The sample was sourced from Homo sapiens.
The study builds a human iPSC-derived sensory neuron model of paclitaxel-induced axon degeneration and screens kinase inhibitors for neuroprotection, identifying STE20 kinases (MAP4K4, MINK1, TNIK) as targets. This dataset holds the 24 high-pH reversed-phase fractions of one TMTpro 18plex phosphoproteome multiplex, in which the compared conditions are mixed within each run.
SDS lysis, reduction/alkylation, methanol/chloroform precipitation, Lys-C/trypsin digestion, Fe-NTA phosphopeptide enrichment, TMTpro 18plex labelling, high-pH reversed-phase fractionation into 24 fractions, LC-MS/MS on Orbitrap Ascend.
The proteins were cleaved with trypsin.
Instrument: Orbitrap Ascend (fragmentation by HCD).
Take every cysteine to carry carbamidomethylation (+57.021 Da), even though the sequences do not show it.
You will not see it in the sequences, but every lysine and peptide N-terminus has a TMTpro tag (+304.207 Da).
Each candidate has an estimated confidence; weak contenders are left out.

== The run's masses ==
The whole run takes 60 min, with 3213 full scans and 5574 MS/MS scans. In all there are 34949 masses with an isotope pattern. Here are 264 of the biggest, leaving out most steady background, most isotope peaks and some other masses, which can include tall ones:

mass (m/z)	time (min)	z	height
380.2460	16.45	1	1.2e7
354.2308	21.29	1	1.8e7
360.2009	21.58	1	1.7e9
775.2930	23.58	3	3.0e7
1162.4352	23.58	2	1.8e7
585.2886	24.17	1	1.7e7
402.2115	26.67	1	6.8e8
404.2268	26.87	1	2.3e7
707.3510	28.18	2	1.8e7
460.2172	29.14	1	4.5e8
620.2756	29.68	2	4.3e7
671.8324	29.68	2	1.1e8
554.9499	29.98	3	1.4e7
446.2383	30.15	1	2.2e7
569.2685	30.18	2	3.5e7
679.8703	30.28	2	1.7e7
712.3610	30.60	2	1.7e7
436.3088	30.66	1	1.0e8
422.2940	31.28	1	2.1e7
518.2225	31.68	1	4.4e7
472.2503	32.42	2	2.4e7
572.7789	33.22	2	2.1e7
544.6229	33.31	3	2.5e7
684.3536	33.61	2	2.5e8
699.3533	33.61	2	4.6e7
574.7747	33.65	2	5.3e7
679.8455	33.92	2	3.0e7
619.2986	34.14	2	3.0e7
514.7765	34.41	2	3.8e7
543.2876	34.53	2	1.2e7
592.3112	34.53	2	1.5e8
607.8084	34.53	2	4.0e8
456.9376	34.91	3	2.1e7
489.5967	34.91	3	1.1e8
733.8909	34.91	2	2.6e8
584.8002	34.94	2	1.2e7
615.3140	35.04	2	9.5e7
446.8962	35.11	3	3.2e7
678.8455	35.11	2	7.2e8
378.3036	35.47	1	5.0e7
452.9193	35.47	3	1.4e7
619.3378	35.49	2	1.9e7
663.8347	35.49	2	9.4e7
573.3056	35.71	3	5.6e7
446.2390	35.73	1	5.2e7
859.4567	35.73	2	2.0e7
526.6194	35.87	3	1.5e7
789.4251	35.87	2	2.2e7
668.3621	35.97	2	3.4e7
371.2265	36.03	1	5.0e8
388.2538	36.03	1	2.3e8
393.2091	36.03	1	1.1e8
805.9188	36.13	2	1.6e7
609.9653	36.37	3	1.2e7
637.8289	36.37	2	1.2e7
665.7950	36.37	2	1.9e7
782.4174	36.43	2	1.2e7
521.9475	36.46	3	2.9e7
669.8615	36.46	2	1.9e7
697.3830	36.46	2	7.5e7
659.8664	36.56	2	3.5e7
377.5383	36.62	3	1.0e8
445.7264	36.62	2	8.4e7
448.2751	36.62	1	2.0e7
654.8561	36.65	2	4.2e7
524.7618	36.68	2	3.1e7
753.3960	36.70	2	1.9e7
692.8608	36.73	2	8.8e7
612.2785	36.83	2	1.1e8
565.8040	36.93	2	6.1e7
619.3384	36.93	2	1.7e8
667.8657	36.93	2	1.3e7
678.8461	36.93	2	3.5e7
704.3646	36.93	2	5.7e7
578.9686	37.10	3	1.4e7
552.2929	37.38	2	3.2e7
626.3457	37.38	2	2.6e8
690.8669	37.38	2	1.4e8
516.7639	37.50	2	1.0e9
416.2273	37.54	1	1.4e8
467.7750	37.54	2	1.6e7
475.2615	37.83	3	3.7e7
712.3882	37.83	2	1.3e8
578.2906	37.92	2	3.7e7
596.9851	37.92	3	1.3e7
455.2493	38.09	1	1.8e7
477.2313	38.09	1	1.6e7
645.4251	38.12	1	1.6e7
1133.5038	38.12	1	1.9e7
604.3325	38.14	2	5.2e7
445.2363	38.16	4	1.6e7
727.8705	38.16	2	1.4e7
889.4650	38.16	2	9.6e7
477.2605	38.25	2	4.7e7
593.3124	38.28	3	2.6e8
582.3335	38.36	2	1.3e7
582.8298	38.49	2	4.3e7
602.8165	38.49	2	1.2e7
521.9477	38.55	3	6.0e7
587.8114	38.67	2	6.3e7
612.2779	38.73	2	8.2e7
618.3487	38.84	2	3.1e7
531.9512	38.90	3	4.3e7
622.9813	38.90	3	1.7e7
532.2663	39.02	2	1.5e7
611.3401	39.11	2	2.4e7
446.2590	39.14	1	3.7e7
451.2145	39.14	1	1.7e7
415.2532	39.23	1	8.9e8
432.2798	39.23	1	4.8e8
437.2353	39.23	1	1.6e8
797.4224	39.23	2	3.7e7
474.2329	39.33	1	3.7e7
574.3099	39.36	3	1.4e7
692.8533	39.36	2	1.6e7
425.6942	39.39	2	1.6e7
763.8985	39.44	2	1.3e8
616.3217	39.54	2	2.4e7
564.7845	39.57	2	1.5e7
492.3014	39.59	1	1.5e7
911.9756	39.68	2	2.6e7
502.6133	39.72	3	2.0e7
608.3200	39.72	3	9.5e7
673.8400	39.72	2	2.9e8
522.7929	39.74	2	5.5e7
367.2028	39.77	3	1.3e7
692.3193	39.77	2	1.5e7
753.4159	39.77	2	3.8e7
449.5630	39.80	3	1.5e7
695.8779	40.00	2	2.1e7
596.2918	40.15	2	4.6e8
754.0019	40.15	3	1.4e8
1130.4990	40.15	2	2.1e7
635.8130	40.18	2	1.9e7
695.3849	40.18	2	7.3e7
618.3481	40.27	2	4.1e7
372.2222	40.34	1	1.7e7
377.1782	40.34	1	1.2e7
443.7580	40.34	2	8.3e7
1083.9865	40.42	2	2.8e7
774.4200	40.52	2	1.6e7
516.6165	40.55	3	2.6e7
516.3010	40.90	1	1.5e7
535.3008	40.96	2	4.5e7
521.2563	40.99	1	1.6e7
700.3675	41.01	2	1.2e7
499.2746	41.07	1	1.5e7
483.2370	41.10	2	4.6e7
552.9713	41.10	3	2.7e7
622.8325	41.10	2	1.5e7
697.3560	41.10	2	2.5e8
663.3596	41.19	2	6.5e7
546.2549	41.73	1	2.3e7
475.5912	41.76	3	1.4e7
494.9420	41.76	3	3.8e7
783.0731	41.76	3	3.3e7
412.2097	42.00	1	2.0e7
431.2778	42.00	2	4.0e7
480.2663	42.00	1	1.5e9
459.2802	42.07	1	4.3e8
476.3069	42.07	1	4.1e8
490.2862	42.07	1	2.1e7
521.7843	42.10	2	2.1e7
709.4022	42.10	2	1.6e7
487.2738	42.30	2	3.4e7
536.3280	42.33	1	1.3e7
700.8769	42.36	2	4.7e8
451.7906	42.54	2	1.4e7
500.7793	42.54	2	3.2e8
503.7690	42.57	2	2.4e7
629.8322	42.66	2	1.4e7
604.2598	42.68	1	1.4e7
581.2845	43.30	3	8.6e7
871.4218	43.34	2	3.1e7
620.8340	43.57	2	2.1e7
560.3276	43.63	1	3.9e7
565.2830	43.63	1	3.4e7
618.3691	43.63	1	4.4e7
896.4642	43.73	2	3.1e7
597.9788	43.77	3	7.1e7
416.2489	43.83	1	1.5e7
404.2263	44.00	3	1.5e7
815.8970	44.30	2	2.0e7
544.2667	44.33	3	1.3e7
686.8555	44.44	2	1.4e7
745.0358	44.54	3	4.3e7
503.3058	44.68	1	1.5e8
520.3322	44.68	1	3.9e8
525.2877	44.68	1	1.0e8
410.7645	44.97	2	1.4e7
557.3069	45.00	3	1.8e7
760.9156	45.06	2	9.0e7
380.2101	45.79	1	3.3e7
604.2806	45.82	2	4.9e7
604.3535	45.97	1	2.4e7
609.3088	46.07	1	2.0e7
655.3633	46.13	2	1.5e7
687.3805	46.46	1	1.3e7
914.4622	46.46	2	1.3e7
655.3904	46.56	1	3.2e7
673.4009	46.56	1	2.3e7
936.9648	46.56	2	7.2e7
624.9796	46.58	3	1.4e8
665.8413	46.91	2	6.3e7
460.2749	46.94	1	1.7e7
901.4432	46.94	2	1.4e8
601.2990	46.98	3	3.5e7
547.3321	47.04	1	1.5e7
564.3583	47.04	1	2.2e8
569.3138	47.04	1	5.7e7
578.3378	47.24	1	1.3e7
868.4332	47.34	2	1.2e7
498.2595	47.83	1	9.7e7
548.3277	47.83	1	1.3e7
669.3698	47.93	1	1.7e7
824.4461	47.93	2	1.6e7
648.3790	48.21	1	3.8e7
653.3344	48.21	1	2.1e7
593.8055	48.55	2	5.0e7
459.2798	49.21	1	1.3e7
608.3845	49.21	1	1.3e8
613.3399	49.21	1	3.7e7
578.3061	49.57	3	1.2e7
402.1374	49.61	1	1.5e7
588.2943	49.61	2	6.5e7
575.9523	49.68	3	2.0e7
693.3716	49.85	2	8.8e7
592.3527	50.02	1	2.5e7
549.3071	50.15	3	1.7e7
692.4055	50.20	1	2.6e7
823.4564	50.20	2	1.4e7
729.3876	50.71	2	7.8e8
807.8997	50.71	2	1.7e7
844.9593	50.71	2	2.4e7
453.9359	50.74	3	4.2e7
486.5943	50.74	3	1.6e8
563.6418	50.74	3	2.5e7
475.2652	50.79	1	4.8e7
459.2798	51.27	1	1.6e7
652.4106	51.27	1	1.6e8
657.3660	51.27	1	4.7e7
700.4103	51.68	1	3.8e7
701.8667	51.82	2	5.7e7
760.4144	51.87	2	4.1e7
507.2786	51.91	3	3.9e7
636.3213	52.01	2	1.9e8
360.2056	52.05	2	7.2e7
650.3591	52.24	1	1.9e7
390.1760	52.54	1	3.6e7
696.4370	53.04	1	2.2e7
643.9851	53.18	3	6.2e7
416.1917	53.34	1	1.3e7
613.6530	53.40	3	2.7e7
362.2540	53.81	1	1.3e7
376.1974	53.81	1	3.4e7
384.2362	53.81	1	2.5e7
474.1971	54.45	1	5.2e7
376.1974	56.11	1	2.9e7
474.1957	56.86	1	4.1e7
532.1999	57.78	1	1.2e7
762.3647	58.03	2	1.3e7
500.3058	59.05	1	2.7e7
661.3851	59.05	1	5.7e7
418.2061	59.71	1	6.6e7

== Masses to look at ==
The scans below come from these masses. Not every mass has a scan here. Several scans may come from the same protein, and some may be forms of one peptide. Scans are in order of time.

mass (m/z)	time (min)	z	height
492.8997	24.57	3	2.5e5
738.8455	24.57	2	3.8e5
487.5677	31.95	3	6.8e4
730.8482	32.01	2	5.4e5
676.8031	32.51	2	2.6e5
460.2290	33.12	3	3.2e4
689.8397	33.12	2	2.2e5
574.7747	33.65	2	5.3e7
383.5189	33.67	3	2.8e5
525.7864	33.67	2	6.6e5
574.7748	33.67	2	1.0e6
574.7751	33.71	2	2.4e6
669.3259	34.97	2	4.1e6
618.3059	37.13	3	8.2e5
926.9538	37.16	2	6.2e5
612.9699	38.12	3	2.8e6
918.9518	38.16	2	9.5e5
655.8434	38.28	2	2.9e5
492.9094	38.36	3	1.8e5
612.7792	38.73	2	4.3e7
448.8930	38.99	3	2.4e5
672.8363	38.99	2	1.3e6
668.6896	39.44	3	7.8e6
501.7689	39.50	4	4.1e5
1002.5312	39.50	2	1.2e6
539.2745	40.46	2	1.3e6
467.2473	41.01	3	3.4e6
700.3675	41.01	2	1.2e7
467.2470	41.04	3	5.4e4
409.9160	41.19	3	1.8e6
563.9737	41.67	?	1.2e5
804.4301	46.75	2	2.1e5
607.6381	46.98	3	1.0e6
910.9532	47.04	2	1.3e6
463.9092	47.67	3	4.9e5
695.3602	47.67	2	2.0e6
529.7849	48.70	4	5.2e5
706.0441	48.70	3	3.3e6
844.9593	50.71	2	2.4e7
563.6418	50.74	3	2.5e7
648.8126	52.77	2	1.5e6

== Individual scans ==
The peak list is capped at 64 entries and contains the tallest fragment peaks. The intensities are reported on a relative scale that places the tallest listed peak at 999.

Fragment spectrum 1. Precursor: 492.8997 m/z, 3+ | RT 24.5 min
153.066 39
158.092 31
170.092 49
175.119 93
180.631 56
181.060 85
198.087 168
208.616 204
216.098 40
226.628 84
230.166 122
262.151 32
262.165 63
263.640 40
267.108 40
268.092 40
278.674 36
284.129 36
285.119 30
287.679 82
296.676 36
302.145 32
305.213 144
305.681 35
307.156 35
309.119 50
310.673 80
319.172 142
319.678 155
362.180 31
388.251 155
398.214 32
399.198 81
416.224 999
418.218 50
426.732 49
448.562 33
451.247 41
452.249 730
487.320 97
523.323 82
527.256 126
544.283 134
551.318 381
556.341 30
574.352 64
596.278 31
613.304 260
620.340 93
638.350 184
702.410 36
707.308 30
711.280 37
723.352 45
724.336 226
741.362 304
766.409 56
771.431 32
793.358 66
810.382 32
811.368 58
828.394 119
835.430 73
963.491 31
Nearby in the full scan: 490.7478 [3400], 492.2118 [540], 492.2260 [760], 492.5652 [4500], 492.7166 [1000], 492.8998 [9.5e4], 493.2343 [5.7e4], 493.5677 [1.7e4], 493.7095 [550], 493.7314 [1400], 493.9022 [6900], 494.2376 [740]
Best candidate: M(+15.99)VSQS(+79.97)QPGSR
Estimated probability: 99%
From: CLIP-associating protein 2 (CLASP2, O75122)
Annotated peaks:
y1-NH3 158.092
y1 175.119
SQ-H2O internal 198.087
y4²⁺ 208.616
SQ internal 216.098
y2 262.151
y5-H2O²⁺ 263.640
y3-NH3 302.145
cleaved tag 305.213
y6-H3PO4²⁺ 307.156
y3 319.172
y4-H2O 398.214
y4-NH3 399.198
y4 416.224
b1 452.249
b2-CH4SO 487.320
a2 523.323
y5-NH3 527.256
y5 544.283
b2 551.318
b3-CH4SO 574.352
y6-H3PO4 613.304
b3-H2O 620.340
b3 638.350
b4-CH4SO 702.410
y6 711.280
y7-H3PO4 741.362
b4 766.409
y8-H3PO4 828.394
b5-H3PO4 835.430
b6-H3PO4 963.491

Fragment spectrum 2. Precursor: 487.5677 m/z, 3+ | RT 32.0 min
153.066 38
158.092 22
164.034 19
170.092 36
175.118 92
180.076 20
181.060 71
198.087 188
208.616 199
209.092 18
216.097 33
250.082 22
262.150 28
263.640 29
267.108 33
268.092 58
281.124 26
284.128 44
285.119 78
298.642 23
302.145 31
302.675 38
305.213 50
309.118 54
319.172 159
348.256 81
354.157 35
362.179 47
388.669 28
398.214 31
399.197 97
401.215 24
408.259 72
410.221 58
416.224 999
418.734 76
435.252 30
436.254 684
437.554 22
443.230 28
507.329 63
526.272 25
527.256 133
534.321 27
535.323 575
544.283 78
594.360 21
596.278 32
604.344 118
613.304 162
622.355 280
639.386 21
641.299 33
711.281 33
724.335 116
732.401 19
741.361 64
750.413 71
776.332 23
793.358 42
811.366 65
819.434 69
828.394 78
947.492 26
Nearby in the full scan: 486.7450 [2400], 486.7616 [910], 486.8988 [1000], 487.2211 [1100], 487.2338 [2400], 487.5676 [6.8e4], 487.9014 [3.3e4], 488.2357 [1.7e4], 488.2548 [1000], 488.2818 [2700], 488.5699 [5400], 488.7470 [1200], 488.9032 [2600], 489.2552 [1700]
Compared with scan 1, this peptide measures about 16.00 Da lighter. Recurring here: that scan's y1, y2, y3, y4, y4²⁺, y5 and y6. Shifted by that mass: that scan's b1 to 436.254, b2 to 535.323, b3 to 622.355, b4 to 750.413.
Best candidate: MVSQS(+79.97)QPGSR
Estimated probability: 99%
From: CLIP-associating protein 2 (CLASP2, O75122)
Annotated peaks:
y1-NH3 158.092
y1 175.118
SQ-H2O internal 198.087
y4²⁺ 208.616
SQ internal 216.097
y2 262.150
y5-H2O²⁺ 263.640
y3-NH3 302.145
cleaved tag 305.213
y3 319.172
y4-H2O 398.214
y4-NH3 399.197
a1 408.259
y4 416.224
b1 436.254
a2 507.329
y5-H2O 526.272
y5-NH3 527.256
b2 535.323
y5 544.283
a3 594.360
b3-H2O 604.344
y6-H3PO4 613.304
b3 622.355
y6 711.281
b4-H2O 732.401
y7-H3PO4 741.361
b4 750.413
b5-H3PO4 819.434
y8-H3PO4 828.394
b6-H3PO4 947.492

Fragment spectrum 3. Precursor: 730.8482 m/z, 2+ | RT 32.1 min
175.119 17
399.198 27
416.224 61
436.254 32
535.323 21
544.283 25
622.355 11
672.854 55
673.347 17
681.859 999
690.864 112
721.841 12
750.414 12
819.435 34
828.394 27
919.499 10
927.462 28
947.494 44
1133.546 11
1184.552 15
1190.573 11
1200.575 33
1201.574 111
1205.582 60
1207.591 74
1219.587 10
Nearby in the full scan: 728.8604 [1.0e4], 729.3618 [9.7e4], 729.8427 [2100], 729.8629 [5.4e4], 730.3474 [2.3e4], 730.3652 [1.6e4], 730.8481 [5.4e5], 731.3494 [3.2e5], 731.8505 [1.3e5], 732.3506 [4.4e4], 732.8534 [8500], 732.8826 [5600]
Same neutral mass as scan 2, in a different charge state and at about the same time. Recurring here: that scan's b1, b2, b3, b4, y1, y4 and y5.
Best candidate: MVSQS(+79.97)QPGSR
Estimated probability: 99%
From: CLIP-associating protein 2 (CLASP2, O75122)
Annotated peaks:
y1 175.119
y4-NH3 399.198
y4 416.224
b1 436.254
b2 535.323
y5 544.283
b3 622.355
p-H3PO4²⁺ 681.859
p-H2O²⁺ 721.841
b4 750.414
b5-H3PO4 819.435
y8-H3PO4 828.394
y9-H3PO4 927.462
b6-H3PO4 947.494

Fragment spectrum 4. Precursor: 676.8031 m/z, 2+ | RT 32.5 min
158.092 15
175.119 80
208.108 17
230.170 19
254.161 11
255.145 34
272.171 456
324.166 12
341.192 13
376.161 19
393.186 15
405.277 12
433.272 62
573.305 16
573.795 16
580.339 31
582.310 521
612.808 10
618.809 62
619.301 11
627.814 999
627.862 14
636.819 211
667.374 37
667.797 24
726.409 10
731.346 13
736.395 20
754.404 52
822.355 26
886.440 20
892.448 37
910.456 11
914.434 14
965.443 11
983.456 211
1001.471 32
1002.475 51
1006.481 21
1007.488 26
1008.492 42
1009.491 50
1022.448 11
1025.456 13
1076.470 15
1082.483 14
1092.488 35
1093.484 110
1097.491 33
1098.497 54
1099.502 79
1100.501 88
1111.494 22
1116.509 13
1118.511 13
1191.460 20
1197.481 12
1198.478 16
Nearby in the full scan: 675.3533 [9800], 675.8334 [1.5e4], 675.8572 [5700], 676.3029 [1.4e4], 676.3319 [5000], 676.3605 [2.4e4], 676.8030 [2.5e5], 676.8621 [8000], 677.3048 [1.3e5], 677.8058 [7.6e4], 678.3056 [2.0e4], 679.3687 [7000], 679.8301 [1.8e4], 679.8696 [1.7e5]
Best candidate: QFSSCS(+79.97)PR
Estimated probability: 99%
From: Microtubule-associated serine/threonine-protein kinase 2 (MAST2, Q6P0Q8) (or a close relative)
Annotated peaks:
y1-NH3 158.092
y1 175.119
y2-H2O 254.161
y2-NH3 255.145
y2 272.171
y3-H3PO4 341.192
a1 405.277
b1 433.272
b2 580.339
p-H3PO4²⁺ 627.814
b3 667.374
p-H2O²⁺ 667.797
a4 726.409
b4-H2O 736.395
b4 754.404
y7-H3PO4 822.355
a5 886.440
b5 914.434
b6-H3PO4 983.456

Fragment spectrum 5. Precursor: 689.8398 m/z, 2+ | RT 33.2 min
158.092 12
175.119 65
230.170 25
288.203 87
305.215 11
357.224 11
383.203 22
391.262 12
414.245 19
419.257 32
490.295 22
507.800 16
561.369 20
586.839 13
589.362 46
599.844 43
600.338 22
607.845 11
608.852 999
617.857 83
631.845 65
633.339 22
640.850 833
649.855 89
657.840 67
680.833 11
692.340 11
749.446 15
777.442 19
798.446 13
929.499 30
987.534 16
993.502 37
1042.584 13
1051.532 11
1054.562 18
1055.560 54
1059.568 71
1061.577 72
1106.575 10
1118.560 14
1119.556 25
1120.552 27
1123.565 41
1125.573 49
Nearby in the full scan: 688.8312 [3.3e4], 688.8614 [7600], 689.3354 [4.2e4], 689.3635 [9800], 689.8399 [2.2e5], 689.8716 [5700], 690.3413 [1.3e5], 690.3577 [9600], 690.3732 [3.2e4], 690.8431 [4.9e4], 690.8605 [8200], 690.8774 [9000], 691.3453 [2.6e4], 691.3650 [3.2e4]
Best candidate: NAVTSM(+15.99)S(+79.97)IR
Estimated probability: 98%
From: Hyccin (HYCC1, Q9BYI3)
Annotated peaks:
y1-NH3 158.092
y1 175.119
y2 288.203
cleaved tag 305.215
y3-H3PO4 357.224
a1 391.262
b1 419.257
b2 490.295
a3 561.369
b3 589.362
p-H3PO4²⁺ 640.850
p-CH4SO²⁺ 657.840
p-H2O²⁺ 680.833
y6-H3PO4 692.340
a5 749.446
b5 777.442
b7-H3PO4 993.502
b8-H3PO4 1106.575

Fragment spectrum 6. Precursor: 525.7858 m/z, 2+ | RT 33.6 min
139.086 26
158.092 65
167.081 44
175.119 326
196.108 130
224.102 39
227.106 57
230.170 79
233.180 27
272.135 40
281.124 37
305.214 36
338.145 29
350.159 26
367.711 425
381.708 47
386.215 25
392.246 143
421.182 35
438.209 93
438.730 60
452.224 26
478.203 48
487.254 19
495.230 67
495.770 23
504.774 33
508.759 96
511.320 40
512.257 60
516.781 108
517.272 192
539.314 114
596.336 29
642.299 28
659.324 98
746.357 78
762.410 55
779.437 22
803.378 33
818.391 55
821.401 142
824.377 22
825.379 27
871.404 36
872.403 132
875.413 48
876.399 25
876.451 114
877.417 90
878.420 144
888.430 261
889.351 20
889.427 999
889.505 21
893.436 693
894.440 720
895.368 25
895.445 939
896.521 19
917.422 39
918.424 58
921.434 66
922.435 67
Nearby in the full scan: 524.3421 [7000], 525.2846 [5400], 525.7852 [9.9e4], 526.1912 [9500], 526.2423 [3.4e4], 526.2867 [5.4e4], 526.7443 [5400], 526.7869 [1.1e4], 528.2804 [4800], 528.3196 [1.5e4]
Best candidate: SFGS(-18.01)PNR
Estimated probability: 90%
From: Cyclin-dependent kinase 7 (CDK7, P50613)
Annotated peaks:
y1-NH3 158.092
y1 175.119
GS(-18.01)P internal 224.102
y2-NH3 272.135
S(-18.01)PN internal 281.124
cleaved tag 305.214
GS(-18.01)PN internal 338.145
y3 386.215
b1 392.246
y4-NH3 438.209
y5-NH3 495.230
a2 511.320
y5 512.257
p-H2O²⁺ 516.781
p-NH3²⁺ 517.272
b2 539.314
b3 596.336
y6-NH3 642.299
y6 659.324
b5 762.410
b6 876.451

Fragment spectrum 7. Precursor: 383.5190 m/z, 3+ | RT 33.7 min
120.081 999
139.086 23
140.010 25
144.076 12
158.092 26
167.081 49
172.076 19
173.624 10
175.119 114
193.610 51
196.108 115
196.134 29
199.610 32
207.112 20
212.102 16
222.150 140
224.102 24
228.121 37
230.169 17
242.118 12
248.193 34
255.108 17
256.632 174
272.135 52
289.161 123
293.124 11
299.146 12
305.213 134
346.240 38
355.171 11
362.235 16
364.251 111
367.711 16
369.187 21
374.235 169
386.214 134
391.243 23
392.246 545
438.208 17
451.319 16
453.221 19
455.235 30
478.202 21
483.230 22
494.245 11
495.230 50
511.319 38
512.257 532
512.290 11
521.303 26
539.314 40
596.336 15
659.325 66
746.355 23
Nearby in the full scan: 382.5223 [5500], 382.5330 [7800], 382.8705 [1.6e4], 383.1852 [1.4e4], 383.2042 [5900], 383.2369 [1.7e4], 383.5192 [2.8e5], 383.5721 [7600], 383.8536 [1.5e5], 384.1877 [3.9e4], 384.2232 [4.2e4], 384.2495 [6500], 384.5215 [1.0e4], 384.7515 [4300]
Compared with scan 6, the neutral mass is about 97.98 Da heavier. Recurring here: scan 6's b1, b2, b3, y1 and y3.
Best candidate: SFGS(+79.97)PNR
Estimated probability: 99%
From: Cyclin-dependent kinase 7 (CDK7, P50613)
Annotated peaks:
immonium F 120.081
y1-NH3 158.092
y1 175.119
y3²⁺ 193.610
PN internal 212.102
y4-H3PO4²⁺ 228.121
y5-H3PO4²⁺ 256.632
y2-NH3 272.135
y2 289.161
cleaved tag 305.213
a1 364.251
y3-NH3 369.187
y3 386.214
b1 392.246
y4-H3PO4 455.235
a2 511.319
y5-H3PO4 512.257
b2-H2O 521.303
b2 539.314
b3 596.336
y6-H3PO4 659.325

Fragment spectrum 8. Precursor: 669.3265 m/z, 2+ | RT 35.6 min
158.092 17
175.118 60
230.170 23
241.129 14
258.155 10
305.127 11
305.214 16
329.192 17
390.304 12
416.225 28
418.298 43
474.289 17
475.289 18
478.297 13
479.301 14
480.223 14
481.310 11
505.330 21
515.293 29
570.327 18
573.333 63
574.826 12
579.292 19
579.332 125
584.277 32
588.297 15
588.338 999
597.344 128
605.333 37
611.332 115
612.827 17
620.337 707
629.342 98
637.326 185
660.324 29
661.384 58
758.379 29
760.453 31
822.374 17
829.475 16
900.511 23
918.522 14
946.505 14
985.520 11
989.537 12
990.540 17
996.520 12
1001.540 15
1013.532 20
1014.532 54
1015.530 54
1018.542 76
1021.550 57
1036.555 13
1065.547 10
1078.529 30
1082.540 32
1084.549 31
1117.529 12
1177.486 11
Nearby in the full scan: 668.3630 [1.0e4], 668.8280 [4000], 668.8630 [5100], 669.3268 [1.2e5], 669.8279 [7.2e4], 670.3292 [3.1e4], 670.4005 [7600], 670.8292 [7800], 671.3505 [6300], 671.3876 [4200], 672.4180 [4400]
Best candidate: LSSS(+79.97)VSAM(+15.99)R
Estimated probability: 50%
Alternatives: LSS(+79.97)SVSAM(+15.99)R (confidence 45%)
The fragments leave the site open.
From: CLIP-associating protein 2 (CLASP2, O75122)
Annotated peaks, assuming the first:
y1-NH3 158.092
y1 175.118
y2-CH4SO 258.155
y2-NH3 305.127
cleaved tag 305.214
y3-CH4SO 329.192
a1 390.304
y4-CH4SO 416.225
b1 418.298
y4 480.223
b2 505.330
y5-CH4SO 515.293
y5 579.292
p-H3PO4²⁺ 620.337
p-CH4SO²⁺ 637.326
p-H2O²⁺ 660.324
b4-H3PO4 661.384
b5-H3PO4 760.453
y8-H3PO4 822.374
b7-H3PO4 918.522
b8-H3PO4 1065.547

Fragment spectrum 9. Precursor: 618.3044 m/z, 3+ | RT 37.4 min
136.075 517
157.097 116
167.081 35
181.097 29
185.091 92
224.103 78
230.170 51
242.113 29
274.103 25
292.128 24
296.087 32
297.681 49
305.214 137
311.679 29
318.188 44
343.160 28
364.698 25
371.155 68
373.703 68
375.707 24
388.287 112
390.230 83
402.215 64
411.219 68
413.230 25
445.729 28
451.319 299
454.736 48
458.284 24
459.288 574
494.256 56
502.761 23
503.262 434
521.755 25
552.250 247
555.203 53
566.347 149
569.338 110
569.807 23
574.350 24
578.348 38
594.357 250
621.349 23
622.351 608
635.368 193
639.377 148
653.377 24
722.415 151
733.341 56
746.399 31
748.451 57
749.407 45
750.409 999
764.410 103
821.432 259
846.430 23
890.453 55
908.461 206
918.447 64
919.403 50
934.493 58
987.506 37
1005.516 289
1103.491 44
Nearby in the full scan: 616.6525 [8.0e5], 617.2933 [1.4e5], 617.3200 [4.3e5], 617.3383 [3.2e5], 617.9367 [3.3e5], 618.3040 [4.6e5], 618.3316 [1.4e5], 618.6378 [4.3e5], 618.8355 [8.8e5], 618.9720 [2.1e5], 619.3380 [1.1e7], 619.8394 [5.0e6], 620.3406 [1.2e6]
Best candidate: PGYQPSGES(+79.97)DK
Estimated probability: 99%
From: Centrosome-associated protein 350 (CEP350, Q5VT06)
Annotated peaks:
immonium Y 136.075
PS-CO internal 157.097
PS-H2O internal 167.081
PS internal 185.091
PSG-H2O internal 224.103
PSG internal 242.113
SGE internal 274.103
YQ internal 292.128
cleaved tag 305.214
y3-H3PO4²⁺ 318.188
PSGE internal 371.155
y5-H3PO4²⁺ 411.219
y1 451.319
y6-H3PO4²⁺ 454.736
b2 459.288
y7-H3PO4²⁺ 503.262
y7²⁺ 552.250
y2 566.347
a3 594.357
b3 622.351
y3-H3PO4 635.368
a4 722.415
y3 733.341
b4 750.409
y4-H3PO4 764.410
y5-H3PO4 821.432
y6-H3PO4 908.461
y5 919.403
b6 934.493
y7-H3PO4 1005.516
y7 1103.491

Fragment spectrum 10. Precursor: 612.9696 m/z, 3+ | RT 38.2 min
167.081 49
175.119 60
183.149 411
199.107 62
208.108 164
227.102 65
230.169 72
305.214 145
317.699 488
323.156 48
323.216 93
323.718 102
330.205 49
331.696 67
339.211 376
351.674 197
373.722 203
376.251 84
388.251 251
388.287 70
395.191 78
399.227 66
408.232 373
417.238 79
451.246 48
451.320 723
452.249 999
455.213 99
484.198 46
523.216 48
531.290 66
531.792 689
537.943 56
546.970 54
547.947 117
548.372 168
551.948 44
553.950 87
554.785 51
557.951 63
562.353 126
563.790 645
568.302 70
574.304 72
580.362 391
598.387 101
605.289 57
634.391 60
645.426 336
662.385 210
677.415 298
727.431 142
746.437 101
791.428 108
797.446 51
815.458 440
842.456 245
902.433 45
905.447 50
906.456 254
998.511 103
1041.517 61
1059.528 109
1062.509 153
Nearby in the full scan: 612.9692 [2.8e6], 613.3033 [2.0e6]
Best candidate: M(+15.99)PIEDSS(+79.97)PEK
Estimated probability: 90%
Alternatives: M(+15.99)PIEDS(+79.97)SPEK (confidence 10%)
The fragments leave the site open.
From: Nuclear receptor corepressor 1 (NCOR1, O75376)
Annotated peaks, assuming the first:
cleaved tag 305.214
y3-H2O²⁺ 330.205
y3²⁺ 339.211
y4-H3PO4²⁺ 373.722
y5-H3PO4²⁺ 417.238
y1 451.320
b1 452.249
PIED internal 455.213
b2-H2O 531.290
y2-H2O 562.353
y2 580.362
b3-CH4SO 598.387
a3 634.391
b3 662.385
y3 677.415
b4-CH4SO 727.431
y4-H3PO4 746.437
b4 791.428
b5-CH4SO 842.456
b5 906.456
b7-H3PO4 1062.509

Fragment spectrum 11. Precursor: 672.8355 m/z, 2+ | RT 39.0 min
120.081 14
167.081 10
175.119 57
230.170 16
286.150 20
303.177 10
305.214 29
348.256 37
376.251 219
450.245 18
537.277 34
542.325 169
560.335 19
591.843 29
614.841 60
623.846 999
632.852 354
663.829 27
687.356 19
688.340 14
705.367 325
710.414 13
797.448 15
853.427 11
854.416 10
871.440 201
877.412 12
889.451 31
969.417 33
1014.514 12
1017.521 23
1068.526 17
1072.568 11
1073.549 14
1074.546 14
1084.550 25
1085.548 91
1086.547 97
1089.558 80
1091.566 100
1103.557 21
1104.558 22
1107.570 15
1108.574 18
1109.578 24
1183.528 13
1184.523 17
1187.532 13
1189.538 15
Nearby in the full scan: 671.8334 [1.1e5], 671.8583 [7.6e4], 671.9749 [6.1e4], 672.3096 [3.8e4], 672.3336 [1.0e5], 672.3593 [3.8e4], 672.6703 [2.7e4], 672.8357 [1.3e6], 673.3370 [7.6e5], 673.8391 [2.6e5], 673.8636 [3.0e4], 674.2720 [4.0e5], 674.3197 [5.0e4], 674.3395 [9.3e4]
Best candidate: APS(+79.97)PASFQR
Estimated probability: 99%
From: AT-rich interactive domain-containing protein 1B (ARID1B, Q8NFD5)
Annotated peaks:
immonium F 120.081
y1 175.119
y2-NH3 286.150
y2 303.177
cleaved tag 305.214
a1 348.256
b1 376.251
y3 450.245
y4 537.277
b3-H3PO4 542.325
p-H3PO4²⁺ 623.846
p-H2O²⁺ 663.829
y6-H2O 687.356
y6-NH3 688.340
y6 705.367
b5-H3PO4 710.414
b6-H3PO4 797.448
y8-H3PO4 871.440
b6-H2O 877.412
y8 969.417
b8-H3PO4 1072.568

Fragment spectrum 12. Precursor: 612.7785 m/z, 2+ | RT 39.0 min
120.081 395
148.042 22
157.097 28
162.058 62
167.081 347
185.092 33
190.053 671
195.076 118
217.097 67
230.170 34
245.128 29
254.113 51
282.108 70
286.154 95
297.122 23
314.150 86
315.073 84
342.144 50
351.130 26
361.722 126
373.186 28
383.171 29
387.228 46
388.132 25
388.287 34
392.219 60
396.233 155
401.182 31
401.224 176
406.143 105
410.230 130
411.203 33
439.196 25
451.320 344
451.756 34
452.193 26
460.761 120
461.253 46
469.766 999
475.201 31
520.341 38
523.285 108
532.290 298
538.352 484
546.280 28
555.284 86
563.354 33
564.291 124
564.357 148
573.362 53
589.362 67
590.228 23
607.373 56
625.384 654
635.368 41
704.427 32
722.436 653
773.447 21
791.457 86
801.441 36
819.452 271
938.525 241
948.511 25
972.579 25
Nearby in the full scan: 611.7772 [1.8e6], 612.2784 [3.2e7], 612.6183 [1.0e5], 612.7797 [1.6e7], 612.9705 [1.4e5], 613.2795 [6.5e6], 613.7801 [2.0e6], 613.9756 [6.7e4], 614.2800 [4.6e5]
Best candidate: not identified

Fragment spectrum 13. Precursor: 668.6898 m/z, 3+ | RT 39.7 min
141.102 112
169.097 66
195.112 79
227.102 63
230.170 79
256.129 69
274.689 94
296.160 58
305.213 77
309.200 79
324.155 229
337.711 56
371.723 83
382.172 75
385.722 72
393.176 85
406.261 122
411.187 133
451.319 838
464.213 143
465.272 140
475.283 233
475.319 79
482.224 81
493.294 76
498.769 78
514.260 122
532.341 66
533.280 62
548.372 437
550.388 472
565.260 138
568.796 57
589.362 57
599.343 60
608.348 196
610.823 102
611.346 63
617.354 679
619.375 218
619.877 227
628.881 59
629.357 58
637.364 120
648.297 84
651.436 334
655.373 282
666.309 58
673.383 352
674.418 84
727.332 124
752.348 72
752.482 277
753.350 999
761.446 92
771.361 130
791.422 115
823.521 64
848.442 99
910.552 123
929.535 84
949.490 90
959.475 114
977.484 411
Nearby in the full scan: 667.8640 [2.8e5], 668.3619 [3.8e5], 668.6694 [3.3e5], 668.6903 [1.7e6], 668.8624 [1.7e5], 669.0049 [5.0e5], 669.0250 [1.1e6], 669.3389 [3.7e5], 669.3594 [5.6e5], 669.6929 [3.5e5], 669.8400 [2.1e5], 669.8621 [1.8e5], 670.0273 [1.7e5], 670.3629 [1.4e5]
Best candidate: TS(+79.97)PTPPESATTVK
Estimated probability: 85%
Alternatives: TSPT(+79.97)PPESATTVK (confidence 10%)
The fragments leave the site open.
From: Cytospin-B (SPECC1, Q5M775)
Annotated peaks, assuming the first:
PP internal 195.112
PE internal 227.102
PTP internal 296.160
cleaved tag 305.213
PPE internal 324.155
b1 406.261
PPES internal 411.187
y1 451.319
b2-H3PO4 475.283
PPESA internal 482.224
y2 550.388
y9-H2O²⁺ 608.348
y9²⁺ 617.354
y3 651.436
b4-H3PO4 673.383
y4 752.482
b4-H2O 753.350
b4 771.361
y5 823.521
y6 910.552

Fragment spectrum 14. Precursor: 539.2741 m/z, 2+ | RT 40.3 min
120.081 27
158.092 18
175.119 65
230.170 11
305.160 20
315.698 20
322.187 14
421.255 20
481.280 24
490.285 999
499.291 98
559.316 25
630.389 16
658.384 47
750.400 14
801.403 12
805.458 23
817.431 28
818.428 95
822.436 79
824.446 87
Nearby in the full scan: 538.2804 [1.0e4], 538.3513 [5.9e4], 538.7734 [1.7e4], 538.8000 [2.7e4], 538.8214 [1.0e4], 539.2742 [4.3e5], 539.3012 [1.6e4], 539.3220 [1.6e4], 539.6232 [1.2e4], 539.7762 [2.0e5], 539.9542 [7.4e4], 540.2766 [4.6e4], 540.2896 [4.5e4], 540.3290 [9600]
Best candidate: GAGS(+79.97)VFR
Estimated probability: 98%
From: Large ribosomal subunit protein uL2 (RPL8, P62917)
Annotated peaks:
immonium F 120.081
y1-NH3 158.092
y1 175.119
y2-NH3 305.160
y2 322.187
y3 421.255
b3 490.285
b4-H3PO4 559.316
b5-H3PO4 658.384
b6-H3PO4 805.458

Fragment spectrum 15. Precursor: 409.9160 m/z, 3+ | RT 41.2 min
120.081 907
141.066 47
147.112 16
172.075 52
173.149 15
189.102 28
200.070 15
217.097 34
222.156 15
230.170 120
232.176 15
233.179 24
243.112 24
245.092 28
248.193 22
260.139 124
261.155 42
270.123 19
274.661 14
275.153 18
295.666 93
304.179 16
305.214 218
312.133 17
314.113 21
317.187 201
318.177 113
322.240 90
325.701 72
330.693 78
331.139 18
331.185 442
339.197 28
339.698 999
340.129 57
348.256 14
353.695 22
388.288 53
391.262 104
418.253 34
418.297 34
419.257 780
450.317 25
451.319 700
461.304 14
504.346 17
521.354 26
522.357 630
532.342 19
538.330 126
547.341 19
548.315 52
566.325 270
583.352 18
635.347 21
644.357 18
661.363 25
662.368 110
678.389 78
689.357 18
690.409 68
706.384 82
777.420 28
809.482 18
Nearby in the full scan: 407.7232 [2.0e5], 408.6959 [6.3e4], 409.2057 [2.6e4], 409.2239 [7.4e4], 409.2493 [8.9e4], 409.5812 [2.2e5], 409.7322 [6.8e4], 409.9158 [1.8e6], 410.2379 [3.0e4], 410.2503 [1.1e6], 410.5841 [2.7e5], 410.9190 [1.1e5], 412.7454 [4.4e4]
Best candidate: GGFGPGK
Estimated probability: 70%
From: RNA-binding protein FUS (FUS, P35637), if the peptide is right
Annotated peaks:
immonium F 120.081
cleaved tag 305.214
a2 391.262
b2 419.257
y1 451.319
a3 538.330
b3-H2O 548.315
b3 566.325
b6 777.420
y5 809.482

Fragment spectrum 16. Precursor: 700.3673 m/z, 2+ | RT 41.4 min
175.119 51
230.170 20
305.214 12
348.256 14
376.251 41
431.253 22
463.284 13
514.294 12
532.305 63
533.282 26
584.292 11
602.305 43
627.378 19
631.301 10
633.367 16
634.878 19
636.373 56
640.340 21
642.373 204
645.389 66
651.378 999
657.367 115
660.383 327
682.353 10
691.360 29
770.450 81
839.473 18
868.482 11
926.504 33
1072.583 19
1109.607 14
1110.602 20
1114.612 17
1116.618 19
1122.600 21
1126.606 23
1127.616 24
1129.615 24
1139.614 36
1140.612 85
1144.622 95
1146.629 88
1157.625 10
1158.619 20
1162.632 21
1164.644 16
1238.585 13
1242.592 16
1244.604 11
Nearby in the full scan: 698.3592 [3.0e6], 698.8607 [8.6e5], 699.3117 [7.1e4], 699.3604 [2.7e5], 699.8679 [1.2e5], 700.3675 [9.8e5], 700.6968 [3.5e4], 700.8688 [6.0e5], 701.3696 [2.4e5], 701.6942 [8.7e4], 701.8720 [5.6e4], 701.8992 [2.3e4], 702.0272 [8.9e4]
Best candidate: ASS(+79.97)LPGSLQR
Estimated probability: 99%
From: CLIP-associating protein 2 (CLASP2, O75122)
Annotated peaks:
y1 175.119
cleaved tag 305.214
a1 348.256
b1 376.251
b2 463.284
b3-H3PO4 532.305
y6-NH3 640.340
b4-H3PO4 645.389
p-H3PO4²⁺ 651.378
y6 657.367
p-H2O²⁺ 691.360
y7 770.450
y8-H3PO4 839.473
y9-H3PO4 926.504

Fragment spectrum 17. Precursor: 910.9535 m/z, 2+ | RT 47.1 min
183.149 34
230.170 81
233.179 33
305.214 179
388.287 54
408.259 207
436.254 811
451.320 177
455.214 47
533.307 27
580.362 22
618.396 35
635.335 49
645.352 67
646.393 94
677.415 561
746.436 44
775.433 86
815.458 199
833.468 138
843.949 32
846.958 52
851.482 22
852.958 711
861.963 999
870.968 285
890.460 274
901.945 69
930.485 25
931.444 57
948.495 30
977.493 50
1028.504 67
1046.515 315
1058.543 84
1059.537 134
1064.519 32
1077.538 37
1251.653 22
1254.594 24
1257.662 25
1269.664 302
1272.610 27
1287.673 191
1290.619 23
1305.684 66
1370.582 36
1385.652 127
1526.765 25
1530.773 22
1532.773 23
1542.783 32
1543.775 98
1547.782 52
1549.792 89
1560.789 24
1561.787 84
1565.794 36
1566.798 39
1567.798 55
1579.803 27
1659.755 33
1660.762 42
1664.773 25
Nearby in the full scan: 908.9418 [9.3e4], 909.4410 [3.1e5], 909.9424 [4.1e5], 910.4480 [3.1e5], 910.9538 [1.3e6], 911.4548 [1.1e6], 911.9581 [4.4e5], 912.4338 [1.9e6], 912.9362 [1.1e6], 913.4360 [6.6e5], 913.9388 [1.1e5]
Relative to scan 10, this peptide measures about 15.99 Da lighter. The peaks in common include that scan's y1, y2 and y3. Moved by the same mass: that scan's b1 to 436.254, b3 to 646.393, b4 to 775.433, b5 to 890.460.
Best candidate: MPIEDSS(+79.97)PEK
Estimated probability: 99%
From: Nuclear receptor corepressor 1 (NCOR1, O75376)
Annotated peaks:
cleaved tag 305.214
a1 408.259
b1 436.254
y1 451.320
PIED internal 455.214
b2 533.307
y2 580.362
a3 618.396
b3 646.393
y3 677.415
y4-H3PO4 746.436
b4 775.433
y5-H3PO4 833.468
p-H3PO4²⁺ 861.963
b5 890.460
p-H2O²⁺ 901.945
y5 931.444
y6-H3PO4 948.495
b6 977.493
b7-H3PO4 1046.515
y7-H3PO4 1077.538
b9-H3PO4 1272.610
y9-H3PO4 1287.673
b9 1370.582
y9 1385.652

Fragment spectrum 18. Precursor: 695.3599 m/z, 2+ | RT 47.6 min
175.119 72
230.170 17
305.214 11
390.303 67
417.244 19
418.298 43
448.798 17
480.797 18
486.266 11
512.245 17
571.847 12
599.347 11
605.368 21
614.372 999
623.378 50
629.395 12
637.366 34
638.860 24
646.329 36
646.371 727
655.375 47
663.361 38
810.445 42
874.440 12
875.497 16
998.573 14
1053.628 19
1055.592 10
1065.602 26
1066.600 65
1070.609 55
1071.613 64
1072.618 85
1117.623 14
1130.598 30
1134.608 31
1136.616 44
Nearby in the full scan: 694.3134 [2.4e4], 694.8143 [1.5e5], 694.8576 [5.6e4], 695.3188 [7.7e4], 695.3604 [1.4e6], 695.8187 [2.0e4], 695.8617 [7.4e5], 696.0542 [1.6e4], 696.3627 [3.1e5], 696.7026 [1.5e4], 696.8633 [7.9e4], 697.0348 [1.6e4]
Best candidate: IM(+15.99)QLS(+79.97)LER
Estimated probability: 99%
From: Angiomotin-like protein 1 (AMOTL1, Q8IY63)
Annotated peaks:
y1 175.119
cleaved tag 305.214
a1 390.303
y3 417.244
b1 418.298
y4-H3PO4 486.266
y5-H3PO4 599.347
b3-CH4SO 629.395
p-H3PO4²⁺ 646.371
p-CH4SO²⁺ 663.361
y7-H3PO4 874.440
b5-H3PO4 875.497
b7-H3PO4 1117.623

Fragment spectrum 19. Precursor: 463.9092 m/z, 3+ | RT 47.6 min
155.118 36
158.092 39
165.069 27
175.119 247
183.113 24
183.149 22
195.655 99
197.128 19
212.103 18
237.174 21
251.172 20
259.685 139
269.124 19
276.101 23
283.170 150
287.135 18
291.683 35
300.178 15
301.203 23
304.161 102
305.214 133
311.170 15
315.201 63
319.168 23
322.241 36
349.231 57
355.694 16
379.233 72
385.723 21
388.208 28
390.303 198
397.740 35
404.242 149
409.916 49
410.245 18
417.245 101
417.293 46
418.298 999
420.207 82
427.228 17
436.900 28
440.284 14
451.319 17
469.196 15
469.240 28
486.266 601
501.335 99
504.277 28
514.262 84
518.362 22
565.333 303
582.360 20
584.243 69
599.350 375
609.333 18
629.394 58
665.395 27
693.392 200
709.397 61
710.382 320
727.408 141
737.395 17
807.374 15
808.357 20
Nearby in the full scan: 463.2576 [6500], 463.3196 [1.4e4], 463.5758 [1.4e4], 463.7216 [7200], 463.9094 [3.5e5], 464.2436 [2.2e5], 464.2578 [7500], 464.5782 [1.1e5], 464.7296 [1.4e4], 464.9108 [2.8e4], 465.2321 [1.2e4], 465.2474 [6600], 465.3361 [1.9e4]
The same neutral mass as scan 18, at another charge and at about the same time. The peaks in common include scan 18's b1, y1 and y3.
Best candidate: IM(+15.99)QLS(+79.97)LER
Estimated probability: 99%
From: Angiomotin-like protein 1 (AMOTL1, Q8IY63)
Annotated peaks:
y1-NH3 158.092
y1 175.119
M(+15.99)Q internal 276.101
y2-NH3 287.135
y5-H3PO4²⁺ 300.178
y2 304.161
cleaved tag 305.214
a1 390.303
y3 417.245
b1 418.298
y4-H3PO4 486.266
b2-CH4SO 501.335
b2 565.333
y4 584.243
y5-H3PO4 599.350
b3-CH4SO 629.394
a3 665.395
b3 693.392
y6-H3PO4 727.408
y6-H2O 807.374
y6-NH3 808.357

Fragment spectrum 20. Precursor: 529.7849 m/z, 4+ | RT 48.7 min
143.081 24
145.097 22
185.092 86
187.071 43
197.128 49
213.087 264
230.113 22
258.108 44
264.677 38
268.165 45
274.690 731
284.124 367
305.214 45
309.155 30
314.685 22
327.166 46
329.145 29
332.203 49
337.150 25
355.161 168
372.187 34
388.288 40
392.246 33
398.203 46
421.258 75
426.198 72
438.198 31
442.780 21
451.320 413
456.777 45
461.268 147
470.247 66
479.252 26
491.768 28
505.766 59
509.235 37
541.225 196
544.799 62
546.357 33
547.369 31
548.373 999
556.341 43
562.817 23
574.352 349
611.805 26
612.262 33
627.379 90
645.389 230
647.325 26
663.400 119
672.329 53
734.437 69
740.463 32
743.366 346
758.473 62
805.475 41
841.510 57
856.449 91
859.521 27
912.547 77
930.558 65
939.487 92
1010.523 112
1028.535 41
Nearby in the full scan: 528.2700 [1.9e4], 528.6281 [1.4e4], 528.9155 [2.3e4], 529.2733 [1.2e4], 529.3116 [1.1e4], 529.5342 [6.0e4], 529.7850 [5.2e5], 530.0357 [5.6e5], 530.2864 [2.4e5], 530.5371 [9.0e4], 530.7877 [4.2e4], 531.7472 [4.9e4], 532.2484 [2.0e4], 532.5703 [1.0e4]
Best candidate: SS(+79.97)IALTAPDAAADPK
Estimated probability: 95%
From: AT-rich interactive domain-containing protein 1B (ARID1B, Q8NFD5)
Annotated peaks:
AA internal 143.081
PD-CO internal 185.092
DA internal 187.071
PD internal 213.087
DAA internal 258.108
y2²⁺ 274.690
APD internal 284.124
cleaved tag 305.214
DAAA internal 329.145
y3²⁺ 332.203
APDA internal 355.161
b1 392.246
PDAAA internal 426.198
y1 451.320
b2-H3PO4 461.268
PDAAAD internal 541.225
y8²⁺ 544.799
y2 548.373
b3-H3PO4 574.352
b4-H3PO4 645.389
y3 663.400
b3 672.329
y4 734.437
b4 743.366
b5-H3PO4 758.473
y5 805.475
b5 856.449
b6-H3PO4 859.521
b7-H3PO4 930.558
b6-H2O 939.487
b7-H2O 1010.523
b7 1028.535

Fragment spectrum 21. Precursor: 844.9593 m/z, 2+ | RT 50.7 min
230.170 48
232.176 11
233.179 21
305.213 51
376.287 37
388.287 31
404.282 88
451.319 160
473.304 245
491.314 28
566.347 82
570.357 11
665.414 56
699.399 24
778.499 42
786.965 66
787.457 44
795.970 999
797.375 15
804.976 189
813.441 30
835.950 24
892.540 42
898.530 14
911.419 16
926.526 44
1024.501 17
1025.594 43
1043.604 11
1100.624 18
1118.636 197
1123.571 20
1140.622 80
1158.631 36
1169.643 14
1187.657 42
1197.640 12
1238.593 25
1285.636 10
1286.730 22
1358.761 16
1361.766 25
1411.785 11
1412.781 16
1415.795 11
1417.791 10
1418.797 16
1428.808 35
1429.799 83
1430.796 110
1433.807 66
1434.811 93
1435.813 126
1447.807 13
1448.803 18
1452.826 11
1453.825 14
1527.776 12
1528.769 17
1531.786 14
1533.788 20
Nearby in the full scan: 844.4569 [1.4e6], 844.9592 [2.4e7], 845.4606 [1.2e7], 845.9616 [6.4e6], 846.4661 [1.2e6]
Best candidate: VS(+79.97)PENLVDK
Estimated probability: 99%
From: Nuclear receptor corepressor 1 (NCOR1, O75376)
Annotated peaks:
cleaved tag 305.213
a1 376.287
b1 404.282
y1 451.319
b2-H3PO4 473.304
y2 566.347
b3-H3PO4 570.357
y3 665.414
b4-H3PO4 699.399
y4 778.499
p-H3PO4²⁺ 795.970
b4 797.375
b5-H3PO4 813.441
p-H2O²⁺ 835.950
y5 892.540
b5 911.419
b6-H3PO4 926.526
b6 1024.501
b7-H3PO4 1025.594
y7-H2O 1100.624
y7 1118.636
b7 1123.571
b8-H3PO4 1140.622
y8-H3PO4 1187.657
b8 1238.593
y8 1285.636

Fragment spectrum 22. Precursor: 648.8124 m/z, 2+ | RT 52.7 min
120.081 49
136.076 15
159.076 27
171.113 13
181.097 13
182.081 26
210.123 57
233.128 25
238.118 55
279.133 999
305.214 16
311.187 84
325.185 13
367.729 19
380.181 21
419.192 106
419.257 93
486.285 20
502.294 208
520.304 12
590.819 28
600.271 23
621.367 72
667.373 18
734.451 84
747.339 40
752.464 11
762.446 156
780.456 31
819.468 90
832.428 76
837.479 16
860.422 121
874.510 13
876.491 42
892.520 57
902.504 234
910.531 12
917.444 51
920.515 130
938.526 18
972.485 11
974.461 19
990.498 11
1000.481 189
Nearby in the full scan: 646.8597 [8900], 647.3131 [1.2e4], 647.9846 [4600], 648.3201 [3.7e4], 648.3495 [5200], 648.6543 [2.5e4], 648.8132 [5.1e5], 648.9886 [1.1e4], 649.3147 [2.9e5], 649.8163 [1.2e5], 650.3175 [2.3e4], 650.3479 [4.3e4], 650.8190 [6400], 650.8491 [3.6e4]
Best candidate: NT(+79.97)FIGTPY
Estimated probability: 99%
From: Mitogen-activated protein kinase kinase kinase kinase 4 (MAP4K4, O95819) (or a close relative)
Annotated peaks:
immonium F 120.081
immonium Y 136.076
GT internal 159.076
IG internal 171.113
y1 182.081
y2 279.133
cleaved tag 305.214
y3 380.181
y4-H2O 419.192
b1 419.257
b2-H3PO4 502.294
b2 600.271
b3 747.339
b4-H3PO4 762.446
b5-H3PO4 819.468
a4 832.428
b4 860.422
b5 917.444
b6-H3PO4 920.515
b6-H2O 1000.481

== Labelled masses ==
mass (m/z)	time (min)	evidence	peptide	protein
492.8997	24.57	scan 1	M(+15.99)VSQS(+79.97)QPGSR	CLASP2
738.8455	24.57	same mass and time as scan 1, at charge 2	M(+15.99)VSQS(+79.97)QPGSR	CLASP2
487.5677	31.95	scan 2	MVSQS(+79.97)QPGSR	CLASP2
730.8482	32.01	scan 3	MVSQS(+79.97)QPGSR	CLASP2
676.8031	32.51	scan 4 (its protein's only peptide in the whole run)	QFSSCS(+79.97)PR	MAST2 (or a close relative) (rests on one peptide)
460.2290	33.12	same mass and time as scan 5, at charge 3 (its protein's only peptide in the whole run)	NAVTSM(+15.99)S(+79.97)IR	HYCC1 (rests on one peptide)
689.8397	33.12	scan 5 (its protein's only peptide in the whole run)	NAVTSM(+15.99)S(+79.97)IR	HYCC1 (rests on one peptide)
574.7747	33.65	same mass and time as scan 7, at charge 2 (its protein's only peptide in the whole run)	SFGS(+79.97)PNR	CDK7 (rests on one peptide)
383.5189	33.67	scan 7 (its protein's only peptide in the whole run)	SFGS(+79.97)PNR	CDK7 (rests on one peptide)
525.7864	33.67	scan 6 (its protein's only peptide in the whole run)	SFGS(-18.01)PNR	CDK7 (rests on one peptide)
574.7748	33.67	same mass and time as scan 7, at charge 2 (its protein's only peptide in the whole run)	SFGS(+79.97)PNR	CDK7 (rests on one peptide)
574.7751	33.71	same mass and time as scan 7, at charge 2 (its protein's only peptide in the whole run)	SFGS(+79.97)PNR	CDK7 (rests on one peptide)
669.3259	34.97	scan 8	LSSS(+79.97)VSAM(+15.99)R (site uncertain)	CLASP2
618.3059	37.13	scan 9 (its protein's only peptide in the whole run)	PGYQPSGES(+79.97)DK	CEP350 (rests on one peptide)
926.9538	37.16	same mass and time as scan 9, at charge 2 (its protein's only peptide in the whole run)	PGYQPSGES(+79.97)DK	CEP350 (rests on one peptide)
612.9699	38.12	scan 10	M(+15.99)PIEDSS(+79.97)PEK (site uncertain)	NCOR1
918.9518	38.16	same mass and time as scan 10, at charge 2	M(+15.99)PIEDSS(+79.97)PEK (site uncertain)	NCOR1
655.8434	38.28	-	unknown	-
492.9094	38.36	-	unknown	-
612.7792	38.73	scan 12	unknown	-
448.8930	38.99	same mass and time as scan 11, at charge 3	APS(+79.97)PASFQR	ARID1B
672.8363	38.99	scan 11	APS(+79.97)PASFQR	ARID1B
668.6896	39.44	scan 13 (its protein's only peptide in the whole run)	TS(+79.97)PTPPESATTVK (site uncertain)	SPECC1 (rests on one peptide)
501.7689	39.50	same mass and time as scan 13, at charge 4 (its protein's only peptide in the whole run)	TS(+79.97)PTPPESATTVK (site uncertain)	SPECC1 (rests on one peptide)
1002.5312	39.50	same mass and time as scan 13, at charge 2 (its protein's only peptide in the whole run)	TS(+79.97)PTPPESATTVK (site uncertain)	SPECC1 (rests on one peptide)
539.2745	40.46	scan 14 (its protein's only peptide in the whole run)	GAGS(+79.97)VFR	RPL8 (rests on one peptide)
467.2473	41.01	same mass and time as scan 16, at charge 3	ASS(+79.97)LPGSLQR	CLASP2
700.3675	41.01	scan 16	ASS(+79.97)LPGSLQR	CLASP2
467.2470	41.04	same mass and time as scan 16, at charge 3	ASS(+79.97)LPGSLQR	CLASP2
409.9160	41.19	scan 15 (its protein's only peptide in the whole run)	GGFGPGK (uncertain)	FUS, if the peptide is right (rests on one peptide)
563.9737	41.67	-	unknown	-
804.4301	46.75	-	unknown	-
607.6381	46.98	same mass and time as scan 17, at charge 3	MPIEDSS(+79.97)PEK	NCOR1
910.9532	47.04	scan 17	MPIEDSS(+79.97)PEK	NCOR1
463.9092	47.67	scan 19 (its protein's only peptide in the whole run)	IM(+15.99)QLS(+79.97)LER	AMOTL1 (rests on one peptide)
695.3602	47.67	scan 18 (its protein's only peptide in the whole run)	IM(+15.99)QLS(+79.97)LER	AMOTL1 (rests on one peptide)
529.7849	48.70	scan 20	SS(+79.97)IALTAPDAAADPK	ARID1B
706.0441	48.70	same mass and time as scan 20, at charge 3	SS(+79.97)IALTAPDAAADPK	ARID1B
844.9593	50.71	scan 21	VS(+79.97)PENLVDK	NCOR1
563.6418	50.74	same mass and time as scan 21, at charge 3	VS(+79.97)PENLVDK	NCOR1
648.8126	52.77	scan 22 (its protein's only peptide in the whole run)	NT(+79.97)FIGTPY	MAP4K4 (or a close relative) (rests on one peptide)

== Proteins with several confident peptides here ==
- Scans 1, 2, 3, 8 and 16: 3 peptides of CLIP-associating protein 2 (CLASP2, O75122). These scans cover residues 358-367, 451-460 and 582-590 of its 1294 residues.
- Scans 10, 17 and 21: 2 peptides of Nuclear receptor corepressor 1 (NCOR1, O75376). These scans cover residues 1190-1199 and 2119-2127 of its 2440 residues.
- Scans 11 and 20: 2 peptides of AT-rich interactive domain-containing protein 1B (ARID1B, Q8NFD5). These scans cover residues 1623-1631 and 1831-1845 of its 2319 residues.